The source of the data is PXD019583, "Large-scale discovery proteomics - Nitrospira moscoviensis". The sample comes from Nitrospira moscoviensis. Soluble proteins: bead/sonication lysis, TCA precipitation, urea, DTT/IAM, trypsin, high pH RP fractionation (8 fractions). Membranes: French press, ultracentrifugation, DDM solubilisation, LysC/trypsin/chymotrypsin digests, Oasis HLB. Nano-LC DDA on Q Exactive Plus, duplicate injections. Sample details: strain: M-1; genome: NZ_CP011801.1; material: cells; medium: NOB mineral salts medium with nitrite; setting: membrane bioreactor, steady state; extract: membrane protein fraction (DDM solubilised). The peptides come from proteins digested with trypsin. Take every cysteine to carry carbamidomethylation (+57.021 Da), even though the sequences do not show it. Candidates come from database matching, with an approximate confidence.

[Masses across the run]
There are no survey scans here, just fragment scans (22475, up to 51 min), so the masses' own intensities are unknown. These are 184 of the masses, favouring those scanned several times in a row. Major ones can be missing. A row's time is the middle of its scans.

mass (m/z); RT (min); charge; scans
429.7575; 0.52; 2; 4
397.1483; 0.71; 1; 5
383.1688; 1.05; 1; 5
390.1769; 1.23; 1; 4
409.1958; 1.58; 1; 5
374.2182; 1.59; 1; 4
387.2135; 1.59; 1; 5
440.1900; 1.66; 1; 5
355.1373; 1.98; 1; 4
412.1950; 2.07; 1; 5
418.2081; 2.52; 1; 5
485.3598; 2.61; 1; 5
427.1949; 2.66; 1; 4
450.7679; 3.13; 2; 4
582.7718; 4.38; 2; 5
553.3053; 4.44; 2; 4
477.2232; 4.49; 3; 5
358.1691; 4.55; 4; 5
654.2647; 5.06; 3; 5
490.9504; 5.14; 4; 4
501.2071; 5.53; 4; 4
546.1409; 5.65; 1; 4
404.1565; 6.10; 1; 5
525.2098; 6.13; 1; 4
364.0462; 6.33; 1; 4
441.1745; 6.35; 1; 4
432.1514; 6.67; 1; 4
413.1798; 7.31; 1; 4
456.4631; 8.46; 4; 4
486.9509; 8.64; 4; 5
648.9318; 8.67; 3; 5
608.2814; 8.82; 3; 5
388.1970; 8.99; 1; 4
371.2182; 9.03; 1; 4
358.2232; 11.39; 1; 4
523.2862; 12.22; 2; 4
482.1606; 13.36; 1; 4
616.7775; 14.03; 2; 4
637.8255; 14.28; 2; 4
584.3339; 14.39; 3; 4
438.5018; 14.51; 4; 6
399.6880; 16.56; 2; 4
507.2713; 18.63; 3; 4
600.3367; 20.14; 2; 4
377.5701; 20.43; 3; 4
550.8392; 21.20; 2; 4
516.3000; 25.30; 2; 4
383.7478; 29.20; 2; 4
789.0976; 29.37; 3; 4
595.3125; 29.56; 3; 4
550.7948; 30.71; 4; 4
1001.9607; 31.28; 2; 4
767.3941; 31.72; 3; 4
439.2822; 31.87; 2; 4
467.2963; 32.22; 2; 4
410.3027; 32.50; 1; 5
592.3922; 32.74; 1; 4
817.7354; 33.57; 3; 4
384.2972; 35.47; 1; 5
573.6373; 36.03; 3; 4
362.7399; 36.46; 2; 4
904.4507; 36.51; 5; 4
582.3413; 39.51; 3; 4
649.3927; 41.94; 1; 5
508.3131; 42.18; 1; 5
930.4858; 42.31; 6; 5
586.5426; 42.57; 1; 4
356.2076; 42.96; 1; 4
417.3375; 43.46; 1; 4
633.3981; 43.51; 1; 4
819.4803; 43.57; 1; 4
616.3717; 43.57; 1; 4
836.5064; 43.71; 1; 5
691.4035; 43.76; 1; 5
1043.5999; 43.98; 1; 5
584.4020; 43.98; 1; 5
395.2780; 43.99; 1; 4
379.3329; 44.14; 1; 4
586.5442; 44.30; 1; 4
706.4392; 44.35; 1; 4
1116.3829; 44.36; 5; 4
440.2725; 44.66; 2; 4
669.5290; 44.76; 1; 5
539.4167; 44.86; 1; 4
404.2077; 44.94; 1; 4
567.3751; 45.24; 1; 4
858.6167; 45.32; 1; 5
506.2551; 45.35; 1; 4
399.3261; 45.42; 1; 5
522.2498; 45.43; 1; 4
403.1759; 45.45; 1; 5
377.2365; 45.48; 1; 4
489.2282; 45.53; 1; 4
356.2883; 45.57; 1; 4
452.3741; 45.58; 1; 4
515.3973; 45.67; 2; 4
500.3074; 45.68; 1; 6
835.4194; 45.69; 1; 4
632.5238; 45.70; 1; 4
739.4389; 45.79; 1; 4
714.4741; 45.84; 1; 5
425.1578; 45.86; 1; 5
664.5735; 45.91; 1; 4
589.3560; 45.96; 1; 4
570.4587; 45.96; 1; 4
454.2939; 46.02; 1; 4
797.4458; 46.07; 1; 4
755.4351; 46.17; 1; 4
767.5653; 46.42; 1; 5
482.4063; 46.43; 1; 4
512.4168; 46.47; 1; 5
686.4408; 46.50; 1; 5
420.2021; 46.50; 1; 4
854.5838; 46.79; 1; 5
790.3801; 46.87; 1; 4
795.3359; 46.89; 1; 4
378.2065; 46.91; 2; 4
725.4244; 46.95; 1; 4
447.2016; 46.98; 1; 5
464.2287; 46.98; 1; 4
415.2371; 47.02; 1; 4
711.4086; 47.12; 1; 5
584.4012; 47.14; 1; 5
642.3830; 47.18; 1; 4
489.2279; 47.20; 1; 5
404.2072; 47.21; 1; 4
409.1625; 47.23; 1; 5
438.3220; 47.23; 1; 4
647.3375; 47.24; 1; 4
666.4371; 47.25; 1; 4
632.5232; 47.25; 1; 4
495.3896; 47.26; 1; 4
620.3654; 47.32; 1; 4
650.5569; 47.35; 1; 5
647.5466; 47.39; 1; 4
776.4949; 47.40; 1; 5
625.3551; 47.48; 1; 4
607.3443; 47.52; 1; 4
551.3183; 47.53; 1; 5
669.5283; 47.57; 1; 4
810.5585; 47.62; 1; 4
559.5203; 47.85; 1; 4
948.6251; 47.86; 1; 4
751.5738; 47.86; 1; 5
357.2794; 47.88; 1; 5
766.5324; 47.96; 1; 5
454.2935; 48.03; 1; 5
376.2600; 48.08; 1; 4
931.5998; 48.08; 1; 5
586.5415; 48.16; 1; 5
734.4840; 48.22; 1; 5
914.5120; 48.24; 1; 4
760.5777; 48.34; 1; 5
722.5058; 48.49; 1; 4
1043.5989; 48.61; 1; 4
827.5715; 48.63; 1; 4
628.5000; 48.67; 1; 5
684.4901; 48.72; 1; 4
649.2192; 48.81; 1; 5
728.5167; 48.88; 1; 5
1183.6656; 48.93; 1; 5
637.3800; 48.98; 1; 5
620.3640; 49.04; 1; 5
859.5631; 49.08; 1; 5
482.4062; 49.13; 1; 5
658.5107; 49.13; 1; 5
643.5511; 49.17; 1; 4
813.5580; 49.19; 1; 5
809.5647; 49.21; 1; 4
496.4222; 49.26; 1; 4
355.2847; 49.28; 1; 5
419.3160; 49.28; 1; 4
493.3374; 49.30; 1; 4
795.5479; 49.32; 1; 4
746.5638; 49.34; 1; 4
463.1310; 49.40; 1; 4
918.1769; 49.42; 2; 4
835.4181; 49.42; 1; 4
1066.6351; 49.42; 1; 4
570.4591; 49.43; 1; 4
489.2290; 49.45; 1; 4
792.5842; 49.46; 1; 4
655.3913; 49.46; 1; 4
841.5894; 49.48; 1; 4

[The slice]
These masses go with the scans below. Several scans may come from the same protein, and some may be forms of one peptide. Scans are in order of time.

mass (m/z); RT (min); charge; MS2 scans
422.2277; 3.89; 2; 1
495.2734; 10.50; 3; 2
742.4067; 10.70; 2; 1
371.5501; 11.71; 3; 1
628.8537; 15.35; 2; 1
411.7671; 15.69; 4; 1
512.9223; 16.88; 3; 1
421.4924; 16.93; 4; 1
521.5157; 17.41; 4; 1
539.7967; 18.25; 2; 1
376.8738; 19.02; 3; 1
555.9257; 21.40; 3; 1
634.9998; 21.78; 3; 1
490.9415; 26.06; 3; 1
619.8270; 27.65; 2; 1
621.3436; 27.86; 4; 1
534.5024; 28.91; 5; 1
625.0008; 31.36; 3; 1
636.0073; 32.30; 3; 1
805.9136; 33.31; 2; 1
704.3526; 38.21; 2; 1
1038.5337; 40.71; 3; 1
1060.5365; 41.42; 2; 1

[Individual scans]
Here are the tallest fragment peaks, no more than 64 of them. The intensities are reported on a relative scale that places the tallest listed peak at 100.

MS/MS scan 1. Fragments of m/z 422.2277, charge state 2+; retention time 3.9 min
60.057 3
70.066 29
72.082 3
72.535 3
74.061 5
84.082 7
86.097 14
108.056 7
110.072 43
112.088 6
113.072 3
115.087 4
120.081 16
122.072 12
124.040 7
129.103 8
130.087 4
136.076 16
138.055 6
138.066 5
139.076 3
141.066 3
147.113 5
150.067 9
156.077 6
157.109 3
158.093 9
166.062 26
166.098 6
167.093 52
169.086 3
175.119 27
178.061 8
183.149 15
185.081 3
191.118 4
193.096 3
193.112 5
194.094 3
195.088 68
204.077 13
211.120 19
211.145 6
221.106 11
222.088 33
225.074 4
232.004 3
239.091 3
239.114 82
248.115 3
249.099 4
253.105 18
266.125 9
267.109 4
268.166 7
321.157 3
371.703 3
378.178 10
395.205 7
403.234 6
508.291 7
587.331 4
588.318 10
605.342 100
Marked peaks:
  175.119 y1 +R
  395.205 y3 +GY
  508.291 y4 +I
  605.342 y5 +P
  371.703 y6++ +H
  239.114 b2 +TH
  157.109 y1-H2O
  158.093 y1-NH3
  321.157 y2-NH3
  378.178 y3-NH3
  588.318 y5-NH3
  221.106 b2-H2O
  74.061 a1
  211.120 a2
  183.149 internal PI-CO
  211.145 internal PI
  268.166 internal PIG
  70.066 Imm-P
  86.097 Imm-L/I
  110.072 Imm-H
  112.088 Imm-R-NH3
  136.076 Imm-Y
Top hit: THPIGYR - secure

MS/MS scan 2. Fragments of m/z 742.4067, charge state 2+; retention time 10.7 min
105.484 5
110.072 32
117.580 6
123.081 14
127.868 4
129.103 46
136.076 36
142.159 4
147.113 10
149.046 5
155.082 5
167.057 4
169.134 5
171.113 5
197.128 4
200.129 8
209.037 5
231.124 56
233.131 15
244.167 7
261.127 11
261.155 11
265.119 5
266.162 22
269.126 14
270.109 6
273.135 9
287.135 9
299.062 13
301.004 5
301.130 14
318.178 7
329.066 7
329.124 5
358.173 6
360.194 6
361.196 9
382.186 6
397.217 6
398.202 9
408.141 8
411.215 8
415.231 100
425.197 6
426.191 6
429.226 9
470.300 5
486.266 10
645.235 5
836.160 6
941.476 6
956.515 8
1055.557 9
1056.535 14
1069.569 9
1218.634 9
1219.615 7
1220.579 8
Marked peaks:
  147.113 y1 +K
  261.155 y2 +N
  318.178 y3 +G
  415.231 y4 +P
  486.266 y5 +A
  956.515 y10
  1218.634 y12 +YV
  266.162 b2 +KH
  429.226 b3 +Y
  1069.569 b10
  129.103 y1-H2O
  397.217 y4-H2O
  398.202 y4-NH3
  411.215 b3-H2O
  155.082 internal PG
  269.126 internal PGN
  273.135 internal HY-CO
  301.130 internal HY
  358.173 internal TAAN
  110.072 Imm-H
  136.076 Imm-Y
Top hit: KHYVTAANLAPGNK - secure

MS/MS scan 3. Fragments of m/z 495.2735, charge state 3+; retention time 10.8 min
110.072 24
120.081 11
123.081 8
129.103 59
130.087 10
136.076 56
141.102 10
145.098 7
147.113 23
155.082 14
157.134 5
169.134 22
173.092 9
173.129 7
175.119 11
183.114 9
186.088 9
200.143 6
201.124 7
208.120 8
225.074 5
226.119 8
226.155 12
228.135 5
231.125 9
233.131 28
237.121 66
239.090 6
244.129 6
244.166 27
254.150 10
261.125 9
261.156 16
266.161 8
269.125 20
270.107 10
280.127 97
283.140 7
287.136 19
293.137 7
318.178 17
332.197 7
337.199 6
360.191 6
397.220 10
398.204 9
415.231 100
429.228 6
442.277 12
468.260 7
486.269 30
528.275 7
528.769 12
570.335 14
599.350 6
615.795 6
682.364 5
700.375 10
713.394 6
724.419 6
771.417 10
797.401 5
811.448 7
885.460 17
Same neutral mass as scan 2, at another charge and at about the same time. Shared peaks include scan 2's b2, b3, y1, y2, y3, y4 and y5.
Marked peaks:
  147.113 y1 +K
  261.156 y2 +N
  318.178 y3 +G
  415.231 y4 +P
  208.120 y4++
  486.269 y5 +A
  599.350 y6 +L
  713.394 y7 +N
  266.161 b2 +KH
  429.228 b3 +Y
  700.375 b6 +VTA
  771.417 b7 +A
  885.460 b8 +N
  129.103 y1-H2O
  130.087 y1-NH3
  244.129 y2-NH3
  397.220 y4-H2O
  398.204 y4-NH3
  682.364 b6-H2O
  226.119 internal APG
  269.125 internal PGN
  110.072 Imm-H
  136.076 Imm-Y
Top hit: KHYVTAANLAPGNK - secure

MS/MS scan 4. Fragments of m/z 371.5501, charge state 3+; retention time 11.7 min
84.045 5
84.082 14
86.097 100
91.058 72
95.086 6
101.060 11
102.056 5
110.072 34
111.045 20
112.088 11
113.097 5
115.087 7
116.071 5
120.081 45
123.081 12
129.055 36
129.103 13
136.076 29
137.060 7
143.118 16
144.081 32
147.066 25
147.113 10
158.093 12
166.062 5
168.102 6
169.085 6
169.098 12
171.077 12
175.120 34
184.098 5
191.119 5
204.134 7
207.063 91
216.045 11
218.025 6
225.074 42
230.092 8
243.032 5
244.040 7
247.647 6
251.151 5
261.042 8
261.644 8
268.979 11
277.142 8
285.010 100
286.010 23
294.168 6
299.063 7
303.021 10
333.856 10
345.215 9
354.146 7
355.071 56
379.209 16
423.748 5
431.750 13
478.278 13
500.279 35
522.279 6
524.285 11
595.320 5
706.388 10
Marked peaks:
  175.120 y1 +R
  379.209 y3 +GF
  478.278 y4 +V
  706.388 y6 +VE
  431.750 y7++ +R
  500.279 y8++ +H
  333.856 y8+++
  251.151 b2 +LH
  158.093 y1-NH3
  522.279 internal HRVE
  84.045 Imm-E-H2O
  86.097 Imm-L/I
  102.056 Imm-E
  110.072 Imm-H
  112.088 Imm-R-NH3
  120.081 Imm-F
Top hit: LHRVEVGFR - secure

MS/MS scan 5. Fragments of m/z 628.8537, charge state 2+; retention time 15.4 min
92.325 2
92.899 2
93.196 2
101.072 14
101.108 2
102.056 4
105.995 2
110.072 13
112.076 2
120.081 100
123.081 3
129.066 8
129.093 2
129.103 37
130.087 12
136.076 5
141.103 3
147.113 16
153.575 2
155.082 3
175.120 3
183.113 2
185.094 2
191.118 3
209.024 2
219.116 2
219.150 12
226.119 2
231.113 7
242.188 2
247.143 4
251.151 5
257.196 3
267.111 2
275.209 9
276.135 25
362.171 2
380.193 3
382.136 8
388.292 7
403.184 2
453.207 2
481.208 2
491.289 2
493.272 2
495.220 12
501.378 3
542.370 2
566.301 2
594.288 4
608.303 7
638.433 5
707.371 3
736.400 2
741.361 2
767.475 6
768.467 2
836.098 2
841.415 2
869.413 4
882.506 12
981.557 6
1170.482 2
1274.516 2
Marked peaks:
  147.113 y1 +K
  275.209 y2 +K
  388.292 y3 +L
  501.378 y4 +L
  638.433 y5 +H
  767.475 y6 +E
  882.506 y7 +D
  981.557 y8 +V
  491.289 y8++
  129.066 b2 +GA
  276.135 b3 +F
  869.413 b8
  129.103 y1-H2O
  130.087 y1-NH3
  257.196 y2-H2O
  101.072 a2
  219.150 internal FV-CO
  242.188 internal LK
  247.143 internal FV
  251.151 internal HL
  267.111 internal EH
  362.171 internal FVD
  380.193 internal EHL
  382.136 internal DEH
  481.208 internal VDEH
  495.220 internal DEHL
  101.108 Imm-K
  102.056 Imm-E
  110.072 Imm-H
  120.081 Imm-F
Top hit: GAFVDEHLLKK - secure

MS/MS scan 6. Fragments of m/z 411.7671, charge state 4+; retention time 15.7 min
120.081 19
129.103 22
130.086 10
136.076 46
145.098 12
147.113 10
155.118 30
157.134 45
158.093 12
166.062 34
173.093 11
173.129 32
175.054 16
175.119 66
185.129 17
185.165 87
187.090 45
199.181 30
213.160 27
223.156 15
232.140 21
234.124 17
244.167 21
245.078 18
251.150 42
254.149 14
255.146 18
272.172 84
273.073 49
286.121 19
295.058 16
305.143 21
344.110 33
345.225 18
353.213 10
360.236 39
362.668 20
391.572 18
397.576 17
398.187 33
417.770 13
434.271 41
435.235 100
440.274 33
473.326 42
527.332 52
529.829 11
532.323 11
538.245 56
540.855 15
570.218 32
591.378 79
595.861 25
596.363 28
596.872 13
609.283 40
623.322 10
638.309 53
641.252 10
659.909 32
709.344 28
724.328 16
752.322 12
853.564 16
Marked peaks:
  147.113 y1 +K
  360.236 y3 +GR
  853.564 y8
  540.855 y10++ +AR
  591.378 y11++ +T
  659.909 y12++ +H
  440.274 y12+++
  213.160 b2 +VI
  529.829 b10++
  129.103 y1-H2O
  130.086 y1-NH3
  185.165 a2
Top hit: VIIHTARPGIIIGRK - secure

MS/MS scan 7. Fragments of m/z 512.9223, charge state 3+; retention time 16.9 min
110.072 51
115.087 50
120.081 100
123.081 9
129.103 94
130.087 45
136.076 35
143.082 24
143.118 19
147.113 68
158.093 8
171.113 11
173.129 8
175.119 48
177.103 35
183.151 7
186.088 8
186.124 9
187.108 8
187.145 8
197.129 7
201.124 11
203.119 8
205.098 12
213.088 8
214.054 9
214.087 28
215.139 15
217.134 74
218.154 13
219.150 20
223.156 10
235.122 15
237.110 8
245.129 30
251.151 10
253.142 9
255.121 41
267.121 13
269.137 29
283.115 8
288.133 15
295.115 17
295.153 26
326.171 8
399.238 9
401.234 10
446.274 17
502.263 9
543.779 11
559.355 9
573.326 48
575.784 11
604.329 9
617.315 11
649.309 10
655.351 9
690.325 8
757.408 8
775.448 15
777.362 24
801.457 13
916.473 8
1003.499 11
Marked peaks:
  147.113 y1 +K
  218.154 y2 +A
  801.457 y8
  401.234 y8++
  916.473 y9 +N[+0.9840]
  1003.499 y10 +S
  502.263 y10++
  575.784 y11++ +M[+15.9949]
  649.309 y12++ +F
  143.082 b2 +AA
  129.103 y1-H2O
  130.087 y1-NH3
  201.124 y2-NH3
  543.779 y11-CH4SO++
  617.315 y12-CH4SO++
  115.087 a2
  120.081 Imm-F
Top hit: AAPFM[+15.9949]SN[+0.9840]GDRLAAAK - secure

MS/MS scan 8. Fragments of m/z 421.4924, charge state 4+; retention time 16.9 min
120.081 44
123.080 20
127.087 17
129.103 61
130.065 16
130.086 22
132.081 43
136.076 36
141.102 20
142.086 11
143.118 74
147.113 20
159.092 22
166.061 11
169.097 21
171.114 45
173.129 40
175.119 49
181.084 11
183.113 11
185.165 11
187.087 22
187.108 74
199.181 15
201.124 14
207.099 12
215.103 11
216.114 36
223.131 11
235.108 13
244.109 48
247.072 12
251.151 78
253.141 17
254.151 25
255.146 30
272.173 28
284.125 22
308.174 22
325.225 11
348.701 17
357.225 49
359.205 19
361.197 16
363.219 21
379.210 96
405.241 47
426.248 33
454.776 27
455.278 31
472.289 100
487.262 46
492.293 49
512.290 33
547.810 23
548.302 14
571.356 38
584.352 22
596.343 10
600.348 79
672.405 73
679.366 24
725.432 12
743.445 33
Marked peaks:
  175.119 y1 +R
  272.173 y2 +P
  426.248 y4 +PG
  348.701 y6++ +NR
  405.241 y7++ +L
  454.776 y8++ +V
  512.290 y9++ +D
  547.810 y10++ +A
  251.151 b2 +LH
  379.210 b3 +Q
  492.293 b4 +I
  255.146 y2-NH3
  679.366 y6-NH3
  361.197 b3-H2O
  284.125 internal PAD
Top hit: LHQIPADVLNRPGPR - secure

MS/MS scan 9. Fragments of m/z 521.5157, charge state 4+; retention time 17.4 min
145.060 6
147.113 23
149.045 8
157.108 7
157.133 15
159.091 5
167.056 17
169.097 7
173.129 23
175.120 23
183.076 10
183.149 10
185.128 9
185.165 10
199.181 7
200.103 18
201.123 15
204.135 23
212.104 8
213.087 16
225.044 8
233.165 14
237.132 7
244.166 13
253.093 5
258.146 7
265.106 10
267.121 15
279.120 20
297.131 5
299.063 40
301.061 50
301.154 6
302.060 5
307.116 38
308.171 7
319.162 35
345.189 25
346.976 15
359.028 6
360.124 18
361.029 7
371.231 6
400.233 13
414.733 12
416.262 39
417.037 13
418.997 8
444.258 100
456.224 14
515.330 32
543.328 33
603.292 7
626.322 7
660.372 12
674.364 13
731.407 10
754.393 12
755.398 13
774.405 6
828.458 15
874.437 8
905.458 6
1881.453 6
Marked peaks:
  147.113 y1 +K
  204.135 y2 +G
  319.162 y3 +N[+0.9840]
  456.224 y4 +H
  626.322 y6 +AV
  874.437 y8 +TF
  345.189 b3 +RST
  444.258 b4 +V
  543.328 b5 +V
  755.398 b7 +PD
  416.262 a4
  515.330 a5
  308.171 internal IGH
  360.124 internal PDM[+15.9949]
Top hit: RSTVVPDM[+15.9949]IGHTFAVHN[+0.9840]GK - secure

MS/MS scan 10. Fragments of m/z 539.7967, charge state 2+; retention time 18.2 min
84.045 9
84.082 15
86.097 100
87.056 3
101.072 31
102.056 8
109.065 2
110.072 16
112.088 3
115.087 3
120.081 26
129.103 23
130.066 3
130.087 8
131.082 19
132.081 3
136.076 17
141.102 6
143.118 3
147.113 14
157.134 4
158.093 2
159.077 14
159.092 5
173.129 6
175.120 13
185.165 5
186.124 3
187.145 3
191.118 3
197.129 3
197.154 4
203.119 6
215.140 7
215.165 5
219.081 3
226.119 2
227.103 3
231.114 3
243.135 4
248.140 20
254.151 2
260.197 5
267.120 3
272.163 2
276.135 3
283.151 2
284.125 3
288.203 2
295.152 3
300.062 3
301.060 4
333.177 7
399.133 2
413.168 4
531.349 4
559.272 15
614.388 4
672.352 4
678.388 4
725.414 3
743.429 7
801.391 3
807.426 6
Marked peaks:
  147.113 y1 +K
  260.197 y2 +L
  531.349 y5 +ASL
  678.388 y6 +M[+15.9949]
  807.426 y7 +E
  159.077 b2 +SA
  272.163 b3 +I
  129.103 y1-H2O
  130.087 y1-NH3
  614.388 y6-CH4SO
  743.429 y7-CH4SO
  254.151 b3-H2O
  801.391 b8-H2O
  131.082 a2
  84.045 Imm-E-H2O
  84.082 Imm-K-NH3
  86.097 Imm-L/I
  102.056 Imm-E
Top hit: SAIEM[+15.9949]ASLLK - secure

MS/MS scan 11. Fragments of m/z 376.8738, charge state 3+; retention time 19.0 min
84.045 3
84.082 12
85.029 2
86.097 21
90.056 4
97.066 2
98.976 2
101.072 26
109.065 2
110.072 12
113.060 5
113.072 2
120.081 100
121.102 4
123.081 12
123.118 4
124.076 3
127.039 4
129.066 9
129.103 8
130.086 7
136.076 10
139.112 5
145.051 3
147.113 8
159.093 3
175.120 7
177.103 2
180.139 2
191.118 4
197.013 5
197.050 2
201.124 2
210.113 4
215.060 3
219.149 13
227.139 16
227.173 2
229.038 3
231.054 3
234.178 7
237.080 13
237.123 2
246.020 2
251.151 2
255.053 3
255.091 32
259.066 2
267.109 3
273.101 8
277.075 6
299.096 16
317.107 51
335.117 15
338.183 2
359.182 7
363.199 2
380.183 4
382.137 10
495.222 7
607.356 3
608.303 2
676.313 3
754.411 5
Compared with scan 5, the neutral mass is about 128.09 Da lighter. The peaks in common include that scan's b2 and y1. Moved by the same mass: that scan's y7 to 754.411 (y6 here).
Marked peaks:
  147.113 y1 +K
  754.411 y6
  129.066 b2 +GA
  129.103 y1-H2O
  130.086 y1-NH3
  101.072 a2
  382.137 internal DEH
  495.222 internal DEHL
  84.045 Imm-E-H2O
  84.082 Imm-K-NH3
  86.097 Imm-L/I
  110.072 Imm-H
  120.081 Imm-F
Top hit: GAFVDEHLLK - probable

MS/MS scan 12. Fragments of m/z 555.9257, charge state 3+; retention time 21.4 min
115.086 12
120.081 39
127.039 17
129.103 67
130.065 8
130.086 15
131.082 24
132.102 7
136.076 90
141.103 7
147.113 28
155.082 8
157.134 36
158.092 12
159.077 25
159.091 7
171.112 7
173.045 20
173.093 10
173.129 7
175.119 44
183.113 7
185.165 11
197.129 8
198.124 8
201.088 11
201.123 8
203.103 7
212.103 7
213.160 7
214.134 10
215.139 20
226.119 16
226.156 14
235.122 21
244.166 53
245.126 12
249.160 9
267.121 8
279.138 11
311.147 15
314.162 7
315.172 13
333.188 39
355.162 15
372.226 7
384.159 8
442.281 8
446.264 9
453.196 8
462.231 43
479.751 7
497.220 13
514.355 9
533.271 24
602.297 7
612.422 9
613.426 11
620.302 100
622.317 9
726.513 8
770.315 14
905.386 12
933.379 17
Marked peaks:
  175.119 y1 +R
  333.188 y3 +AS
  462.231 y4 +E
  533.271 y5 +A
  620.302 y6 +S
  770.315 b7
  933.379 b8 +Y
  158.092 y1-NH3
  245.126 y2-NH3
  602.297 y6-H2O
  905.386 a8
  120.081 Imm-F
  136.076 Imm-Y
Top hit: GDTPHFDYISAEASR - secure

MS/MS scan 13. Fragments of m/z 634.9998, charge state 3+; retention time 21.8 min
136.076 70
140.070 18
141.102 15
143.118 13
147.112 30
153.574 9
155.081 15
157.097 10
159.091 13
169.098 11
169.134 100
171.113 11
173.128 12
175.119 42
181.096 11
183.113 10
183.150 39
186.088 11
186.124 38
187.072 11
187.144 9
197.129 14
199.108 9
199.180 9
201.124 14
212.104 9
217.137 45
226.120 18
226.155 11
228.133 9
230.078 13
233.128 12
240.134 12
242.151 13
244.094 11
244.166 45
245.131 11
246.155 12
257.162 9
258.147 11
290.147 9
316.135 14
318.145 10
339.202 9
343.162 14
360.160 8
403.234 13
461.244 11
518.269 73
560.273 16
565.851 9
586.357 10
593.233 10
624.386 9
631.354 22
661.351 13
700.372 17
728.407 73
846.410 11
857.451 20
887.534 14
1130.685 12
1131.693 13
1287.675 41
Marked peaks:
  175.119 y1 +R
  246.155 y2 +A
  461.244 y4 +SQ
  518.269 y5 +G
  631.354 y6 +I
  728.407 y7 +P
  857.451 y8 +E
  1287.675 y12
  245.131 b2 +LM
  360.160 b3 +D
  217.137 a2
  240.134 internal IGS-H2O
  244.094 internal DAG
  257.162 internal AGK
  258.147 internal IGS
  318.145 internal PYG
  560.273 internal PYGIE
  136.076 Imm-Y
Top hit: LMDAGKPYGIEPIGSQAR - secure

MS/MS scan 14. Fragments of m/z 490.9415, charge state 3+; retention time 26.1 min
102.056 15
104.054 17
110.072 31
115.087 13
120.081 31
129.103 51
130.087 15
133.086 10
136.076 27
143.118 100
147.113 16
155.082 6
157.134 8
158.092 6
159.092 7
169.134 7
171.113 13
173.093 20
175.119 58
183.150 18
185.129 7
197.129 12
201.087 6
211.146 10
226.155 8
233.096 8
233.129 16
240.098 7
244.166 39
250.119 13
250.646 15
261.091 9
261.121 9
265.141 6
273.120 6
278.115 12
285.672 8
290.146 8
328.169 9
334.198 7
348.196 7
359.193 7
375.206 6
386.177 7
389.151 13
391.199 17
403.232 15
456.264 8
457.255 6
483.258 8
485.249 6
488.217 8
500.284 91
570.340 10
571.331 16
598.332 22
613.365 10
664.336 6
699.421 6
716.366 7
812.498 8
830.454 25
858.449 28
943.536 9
Marked peaks:
  175.119 y1 +R
  290.146 y2 +D
  403.232 y3 +L
  500.284 y4 +P
  250.646 y4++
  613.365 y5 +L
  386.177 b4
  485.249 b5 +V
  598.332 b6 +L
  348.196 b7++ +P
  858.449 b8 +Y
  158.092 y1-NH3
  273.120 y2-NH3
  483.258 y4-NH3
  457.255 a5
  570.340 a6
  830.454 a8
  136.076 Imm-Y
Top hit: GGDRVLPYLPLDR - secure

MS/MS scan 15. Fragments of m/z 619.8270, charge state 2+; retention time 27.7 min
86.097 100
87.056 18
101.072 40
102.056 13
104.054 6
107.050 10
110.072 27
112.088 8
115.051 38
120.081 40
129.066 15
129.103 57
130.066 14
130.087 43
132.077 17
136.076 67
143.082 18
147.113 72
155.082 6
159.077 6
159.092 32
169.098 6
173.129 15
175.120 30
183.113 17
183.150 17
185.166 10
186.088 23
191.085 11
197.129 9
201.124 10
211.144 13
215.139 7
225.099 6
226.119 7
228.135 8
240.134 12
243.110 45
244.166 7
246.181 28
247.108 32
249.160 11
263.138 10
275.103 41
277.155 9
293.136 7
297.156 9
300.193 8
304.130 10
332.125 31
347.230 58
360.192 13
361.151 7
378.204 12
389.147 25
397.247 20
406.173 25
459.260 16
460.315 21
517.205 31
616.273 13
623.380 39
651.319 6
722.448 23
Marked peaks:
  147.113 y1 +K
  246.181 y2 +V
  347.230 y3 +T
  460.315 y4 +I
  623.380 y5 +Y
  722.448 y6 +V
  275.103 b2 +[-17.0265]-QY
  332.125 b3 +G
  389.147 b4 +G
  517.205 b5 +Q
  616.273 b6 +V
  129.103 y1-H2O
  130.087 y1-NH3
  247.108 a2
  304.130 a3
  361.151 a4
  87.056 internal GG-CO
  115.051 internal GG
  173.129 internal TV-CO
  183.113 internal TV-H2O
  186.088 internal GQ
  197.129 internal IT-H2O
  201.124 internal TV
  215.139 internal IT
  228.135 internal QV
  243.110 internal GGQ
  249.160 internal YI-CO
  263.138 internal VY
  277.155 internal YI
  360.192 internal YIT-H2O
  378.204 internal YIT
  406.173 internal YGGQ
  86.097 Imm-L/I
  101.072 Imm-Q
  136.076 Imm-Y
Top hit: [-17.0265]-QYGGQVYITVK - secure

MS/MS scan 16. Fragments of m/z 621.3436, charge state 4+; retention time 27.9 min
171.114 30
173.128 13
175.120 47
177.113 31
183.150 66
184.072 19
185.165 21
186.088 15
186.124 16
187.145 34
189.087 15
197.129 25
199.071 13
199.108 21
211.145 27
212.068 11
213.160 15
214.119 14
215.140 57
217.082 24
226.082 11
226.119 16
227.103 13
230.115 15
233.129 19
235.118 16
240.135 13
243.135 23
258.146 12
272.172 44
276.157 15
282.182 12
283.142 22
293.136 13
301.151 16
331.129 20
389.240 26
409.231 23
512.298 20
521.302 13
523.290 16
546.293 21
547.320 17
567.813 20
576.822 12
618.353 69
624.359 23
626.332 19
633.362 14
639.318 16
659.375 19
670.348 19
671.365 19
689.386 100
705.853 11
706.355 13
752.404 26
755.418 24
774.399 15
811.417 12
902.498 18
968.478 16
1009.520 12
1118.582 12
Marked peaks:
  276.157 y2 +EK
  389.240 y3 +L
  618.353 y5 +TQ
  689.386 y6 +A
  902.498 y8 +NV
  1118.582 y10 +SE
  243.135 b2 +EI
  576.822 b10++
  633.362 b11++ +L
  258.146 y2-H2O
  177.113 b3-H2O++
  567.813 b10-H2O++
  624.359 b11-H2O++
  215.140 a2
  283.142 internal ATQ-H2O
  301.151 internal ATQ
  331.129 internal SEN
Top hit: EIKKPELDAQLVSENVATQLEK - probable

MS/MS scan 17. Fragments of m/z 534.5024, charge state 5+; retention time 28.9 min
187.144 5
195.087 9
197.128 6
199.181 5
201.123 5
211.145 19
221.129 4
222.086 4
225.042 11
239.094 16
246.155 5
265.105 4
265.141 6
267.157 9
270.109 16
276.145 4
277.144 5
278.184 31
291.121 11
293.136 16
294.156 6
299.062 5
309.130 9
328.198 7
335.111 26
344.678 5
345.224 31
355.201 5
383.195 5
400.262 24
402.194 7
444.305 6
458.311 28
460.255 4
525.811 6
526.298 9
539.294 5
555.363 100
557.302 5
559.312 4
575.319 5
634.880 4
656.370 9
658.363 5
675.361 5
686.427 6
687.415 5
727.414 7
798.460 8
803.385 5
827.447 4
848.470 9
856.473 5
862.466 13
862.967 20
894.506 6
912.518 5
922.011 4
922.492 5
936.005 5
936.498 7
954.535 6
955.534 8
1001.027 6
Marked peaks:
  246.155 y2 +AR
  345.224 y3 +V
  458.311 y4 +L
  555.363 y5 +P
  278.184 y5++
  634.880 y12++
  195.087 b2 +HG
  294.156 b3 +V
  276.145 b5++ +KE
  344.678 b6++ +H
  803.385 b7 +D
  402.194 b7++
  862.466 b16++
  575.319 b16+++
  936.005 b17++ +F
  328.198 y3-NH3
  197.128 internal VP
  211.145 internal IP
  862.967 b16++ isotope
Top hit: HGVKEHDIEVVRVPGAFEIPLVAR selected as M+1 - secure

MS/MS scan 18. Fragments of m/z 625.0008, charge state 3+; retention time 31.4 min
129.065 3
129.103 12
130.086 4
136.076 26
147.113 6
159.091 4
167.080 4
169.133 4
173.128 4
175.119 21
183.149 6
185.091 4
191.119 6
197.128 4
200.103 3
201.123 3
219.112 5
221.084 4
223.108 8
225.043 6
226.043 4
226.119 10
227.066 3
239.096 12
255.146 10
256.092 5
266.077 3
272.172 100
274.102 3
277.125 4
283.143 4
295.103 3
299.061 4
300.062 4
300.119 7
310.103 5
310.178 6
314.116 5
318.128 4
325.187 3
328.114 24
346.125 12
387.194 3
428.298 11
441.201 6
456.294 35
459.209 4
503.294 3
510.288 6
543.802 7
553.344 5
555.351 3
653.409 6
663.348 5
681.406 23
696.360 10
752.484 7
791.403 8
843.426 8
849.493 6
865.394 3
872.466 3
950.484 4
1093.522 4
Marked peaks: no ion series assigned
Top hit: no confident match

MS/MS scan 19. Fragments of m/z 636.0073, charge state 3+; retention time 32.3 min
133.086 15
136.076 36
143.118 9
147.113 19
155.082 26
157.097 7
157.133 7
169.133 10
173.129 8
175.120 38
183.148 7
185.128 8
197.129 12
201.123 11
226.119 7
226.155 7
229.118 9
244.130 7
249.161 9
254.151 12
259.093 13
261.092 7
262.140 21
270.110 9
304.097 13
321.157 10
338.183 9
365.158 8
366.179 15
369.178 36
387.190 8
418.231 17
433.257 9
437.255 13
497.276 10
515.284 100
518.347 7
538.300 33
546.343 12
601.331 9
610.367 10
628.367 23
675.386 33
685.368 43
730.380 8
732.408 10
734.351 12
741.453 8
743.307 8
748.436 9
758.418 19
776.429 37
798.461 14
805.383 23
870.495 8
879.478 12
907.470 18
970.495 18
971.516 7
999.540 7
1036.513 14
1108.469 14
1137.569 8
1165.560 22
Marked peaks:
  147.113 y1 +K
  262.140 y2 +D
  418.231 y4 +GV
  515.284 y5 +P
  628.367 y6 +L
  741.453 y7 +I
  870.495 y8 +E
  999.540 y9 +E
  433.257 b3 +RIY
  546.343 b4 +I
  675.386 b5 +E
  776.429 b6 +T
  907.470 b7 +M
  1036.513 b8 +E
  1165.560 b9 +E
  244.130 y2-H2O
  497.276 y5-H2O
  758.418 b6-H2O
  518.347 a4
  748.436 a6
  879.478 a7
  1137.569 a9
  155.082 internal PG
  157.097 internal GV
  254.151 internal PGV
  259.093 internal EE
  261.092 internal ME
  369.178 internal PGVD
  136.076 Imm-Y
Top hit: RIYIETMEEILPGVDK - secure
Looks chimeric with: LDHPGDVAMGDLFTVYR/3 at m/z 635.98, with y1 175.120, b2 229.118, y2 338.183, b3 366.179, y3 437.255, y4 538.300, y5 685.368, b7 734.351, b8 805.383, b11 1108.469

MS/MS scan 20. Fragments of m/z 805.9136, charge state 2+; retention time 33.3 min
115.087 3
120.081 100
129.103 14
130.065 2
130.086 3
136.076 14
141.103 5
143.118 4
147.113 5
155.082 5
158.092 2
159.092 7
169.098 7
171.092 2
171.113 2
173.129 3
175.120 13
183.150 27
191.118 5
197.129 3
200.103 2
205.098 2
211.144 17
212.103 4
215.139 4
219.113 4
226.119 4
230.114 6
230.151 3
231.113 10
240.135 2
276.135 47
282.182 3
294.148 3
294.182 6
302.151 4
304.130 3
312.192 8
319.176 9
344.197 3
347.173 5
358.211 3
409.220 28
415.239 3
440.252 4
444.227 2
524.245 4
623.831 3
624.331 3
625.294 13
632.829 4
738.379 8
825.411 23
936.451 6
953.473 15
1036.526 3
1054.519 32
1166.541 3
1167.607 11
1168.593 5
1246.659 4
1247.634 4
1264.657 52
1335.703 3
Marked peaks:
  175.120 y1 +R
  409.220 y3 +SF
  524.245 y4 +D
  625.294 y5 +T
  738.379 y6 +I
  825.411 y7 +S
  953.473 y8 +Q
  1054.519 y9 +T
  1167.607 y10 +L
  1264.657 y11 +P
  632.829 y11++
  1335.703 y12 +A
  276.135 b3 +AGF
  347.173 b4 +A
  444.227 b5 +P
  158.092 y1-NH3
  936.451 y8-NH3
  1246.659 y11-H2O
  1247.634 y11-NH3
  623.831 y11-H2O++
  319.176 a4
  141.103 internal AP-CO
  169.098 internal AP
  183.150 internal PL-CO
  191.118 internal FA-CO
  197.129 internal LT-H2O
  205.098 internal GF
  211.144 internal PL
  212.103 internal TQ-H2O
  215.139 internal LT
  219.113 internal FA
  230.114 internal TQ
  282.182 internal APL
  294.182 internal PLT-H2O
  312.192 internal PLT
  440.252 internal PLTQ
  120.081 Imm-F
  624.331 y11-H2O++ isotope
Top hit: AGFAPLTQSITDSFR - secure

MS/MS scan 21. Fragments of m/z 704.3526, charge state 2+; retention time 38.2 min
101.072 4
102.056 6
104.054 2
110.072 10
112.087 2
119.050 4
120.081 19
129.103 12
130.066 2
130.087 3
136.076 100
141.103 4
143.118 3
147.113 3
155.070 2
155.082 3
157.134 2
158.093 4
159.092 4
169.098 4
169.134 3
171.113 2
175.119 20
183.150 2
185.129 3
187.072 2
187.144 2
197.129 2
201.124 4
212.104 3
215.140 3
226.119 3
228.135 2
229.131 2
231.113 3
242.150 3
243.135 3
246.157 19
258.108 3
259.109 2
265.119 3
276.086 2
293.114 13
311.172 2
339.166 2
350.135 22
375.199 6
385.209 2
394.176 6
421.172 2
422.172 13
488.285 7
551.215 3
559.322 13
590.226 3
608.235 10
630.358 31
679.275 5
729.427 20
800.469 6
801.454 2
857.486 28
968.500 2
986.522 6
Marked peaks:
  175.119 y1 +R
  246.157 y2 +A
  375.199 y3 +E
  488.285 y4 +L
  559.322 y5 +A
  630.358 y6 +A
  729.427 y7 +V
  800.469 y8 +A
  857.486 y9 +G
  986.522 y10 +E
  259.109 b2 +[-17.0265]-QF
  422.172 b3 +Y
  551.215 b4 +E
  608.235 b5 +G
  679.275 b6 +A
  158.093 y1-NH3
  229.131 y2-NH3
  590.226 b5-H2O
  231.113 a2
  394.176 a3
  143.118 internal AV-CO
  157.134 internal AL-CO
  171.113 internal AV
  185.129 internal AL
  187.072 internal EG
  215.140 internal LE-CO
  228.135 internal GAV
  242.150 internal AVA
  243.135 internal LE
  258.108 internal EGA
  265.119 internal YE-CO
  293.114 internal YE
  350.135 internal YEG
  385.209 internal AALE
  421.172 internal YEGA
  101.072 Imm-Q
  102.056 Imm-E
  112.087 Imm-R-NH3
  120.081 Imm-F
  136.076 Imm-Y
Top hit: [-17.0265]-QFYEGAVAALEAR - secure

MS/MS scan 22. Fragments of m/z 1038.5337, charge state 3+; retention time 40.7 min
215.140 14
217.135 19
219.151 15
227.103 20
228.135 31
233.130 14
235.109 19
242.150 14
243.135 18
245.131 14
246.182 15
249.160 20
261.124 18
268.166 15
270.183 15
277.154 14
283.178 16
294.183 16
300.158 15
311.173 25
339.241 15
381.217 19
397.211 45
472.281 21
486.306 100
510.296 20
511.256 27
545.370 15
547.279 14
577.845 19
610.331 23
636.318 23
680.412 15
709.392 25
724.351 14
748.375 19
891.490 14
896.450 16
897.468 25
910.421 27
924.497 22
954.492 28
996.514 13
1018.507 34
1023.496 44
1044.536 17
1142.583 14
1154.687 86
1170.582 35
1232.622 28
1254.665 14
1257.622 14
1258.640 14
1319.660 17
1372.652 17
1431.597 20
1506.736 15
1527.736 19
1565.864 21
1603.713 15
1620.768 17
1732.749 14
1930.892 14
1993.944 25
Marked peaks:
  246.182 y2 +VK
  545.370 y5 +VSL
  1154.687 y12
  577.845 y12++
  724.351 b6
  910.421 b7 +W
  1023.496 b8 +L
  1170.582 b9 +F
  1257.622 b10 +S
  1372.652 b11 +D
  215.140 y4-NH3++
  1142.583 a9
  268.166 internal LPG
  270.183 internal AVV
  300.158 internal VEA
  311.173 internal PGGV
  511.256 internal PGGVEA
Top hit: ARGEFYWLFSDDDELLPGGVEAVVSLVK selected as M+2 - probable

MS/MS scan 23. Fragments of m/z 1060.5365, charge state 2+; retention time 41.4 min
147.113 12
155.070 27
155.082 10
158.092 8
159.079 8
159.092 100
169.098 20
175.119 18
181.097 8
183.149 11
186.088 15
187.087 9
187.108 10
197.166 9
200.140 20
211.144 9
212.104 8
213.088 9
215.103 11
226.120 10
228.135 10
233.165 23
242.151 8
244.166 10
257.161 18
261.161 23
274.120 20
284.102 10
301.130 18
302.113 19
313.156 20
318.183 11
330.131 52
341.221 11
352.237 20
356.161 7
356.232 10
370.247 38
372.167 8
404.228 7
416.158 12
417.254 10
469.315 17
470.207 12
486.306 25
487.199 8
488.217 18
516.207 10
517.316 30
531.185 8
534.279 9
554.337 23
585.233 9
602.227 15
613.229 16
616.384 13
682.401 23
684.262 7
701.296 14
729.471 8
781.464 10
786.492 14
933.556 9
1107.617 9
Marked peaks:
  313.156 y2 +FF
  554.337 y4 +KL
  682.401 y6 +GA
  781.464 y7 +V
  215.103 b2 +VD
  330.131 b3 +D
  516.207 b4 +W
  701.296 b6 +NA
  613.229 b5-NH3
  684.262 b6-NH3
  187.108 a2
  488.217 a4
  228.135 internal VGA
  257.161 internal GAK
  318.183 internal GFL
  341.221 internal LVGA
  356.232 internal VGAK
  370.247 internal GAKL
  372.167 internal WNA
  416.158 internal DWN
  417.254 internal GFLV
  487.199 internal DWNA
  531.185 internal DDWN
  159.092 Imm-W
Top hit: VDDWNASSFGFLVGAKLFF - probable

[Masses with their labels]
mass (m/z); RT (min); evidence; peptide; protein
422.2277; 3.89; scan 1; THPIGYR; rpsC
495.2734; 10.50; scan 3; KHYVTAANLAPGNK; Uncharacterized protein (A0A0K2GCT6)
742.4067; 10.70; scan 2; KHYVTAANLAPGNK; Uncharacterized protein (A0A0K2GCT6)
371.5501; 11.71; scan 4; LHRVEVGFR; hflK
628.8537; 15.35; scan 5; GAFVDEHLLKK; rpsS
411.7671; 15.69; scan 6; VIIHTARPGIIIGRK; rpsC
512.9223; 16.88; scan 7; AAPFM[+15.9949]SN[+0.9840]GDRLAAAK; Uncharacterized protein (A0A0K2GCT6)
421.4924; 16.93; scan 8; LHQIPADVLNRPGPR; Putative Vitamin B12 import system, periplasmic binding protein BtuF (A0A0K2GCB6)
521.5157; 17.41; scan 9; RSTVVPDM[+15.9949]IGHTFAVHN[+0.9840]GK; rpsS
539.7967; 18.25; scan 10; SAIEM[+15.9949]ASLLK; ribE
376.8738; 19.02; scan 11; GAFVDEHLLK; rpsS
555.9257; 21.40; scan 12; GDTPHFDYISAEASR; ribE
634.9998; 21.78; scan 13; LMDAGKPYGIEPIGSQAR; Putative Aminomethyltransferase, glycine cleavage system T protein (A0A0K2G8U3)
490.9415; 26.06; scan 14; GGDRVLPYLPLDR; hflK
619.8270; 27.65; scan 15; [-17.0265]-QYGGQVYITVK; rpsC
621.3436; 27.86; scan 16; EIKKPELDAQLVSENVATQLEK; rpsC
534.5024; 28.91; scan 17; HGVKEHDIEVVRVPGAFEIPLVAR selected as M+1; ribE
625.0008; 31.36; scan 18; unknown; -
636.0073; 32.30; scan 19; RIYIETMEEILPGVDK; hflK
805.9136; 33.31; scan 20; AGFAPLTQSITDSFR; Outer membrane protein beta-barrel domain-containing protein (A0A0K2G798)
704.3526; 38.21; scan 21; [-17.0265]-QFYEGAVAALEAR; DUF3209 domain-containing protein (A0A0K2GAP3)
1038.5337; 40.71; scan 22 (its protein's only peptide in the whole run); ARGEFYWLFSDDDELLPGGVEAVVSLVK selected as M+2; Glycosyltransferase 2-like domain-containing protein (A0A0K2GG19) (rests on one peptide)
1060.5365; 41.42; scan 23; VDDWNASSFGFLVGAKLFF; Outer membrane protein beta-barrel domain-containing protein (A0A0K2G798)

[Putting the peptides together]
- Scans 1, 6, 15 and 16: 4 peptides of Small ribosomal subunit protein uS3 (rpsC, A0A0K2G9M2). These scans cover residues 5-11, 65-79 and 93-125 of its 223 residues.
- Scans 2, 3 and 7: 2 peptides of Uncharacterized protein (NITMOv2_2263, A0A0K2GCT6). These scans cover residues 43-57 and 98-111 of its 142 residues.
- Scans 4, 14 and 19: 3 peptides of Protein HflK (hflK, A0A0K2GI56). These scans cover residues 95-103, 295-310 and 317-329 of its 343 residues.
- Scans 5, 9 and 11: 3 peptides of Small ribosomal subunit protein uS19 (rpsS, A0A0K2G9L0). These scans cover residues 8-18 and 37-55 of its 95 residues.
- Scans 10, 12 and 17: 3 peptides of 6,7-dimethyl-8-ribityllumazine synthase (ribE, A0A0K2G9T0). These scans cover residues 41-64, 84-98 and 142-151 of its 178 residues.
- Scans 20 and 23: 2 peptides of Outer membrane protein beta-barrel domain-containing protein (NITMOv2_0306, A0A0K2G798). These scans cover residues 50-64 and 197-215 of its 215 residues.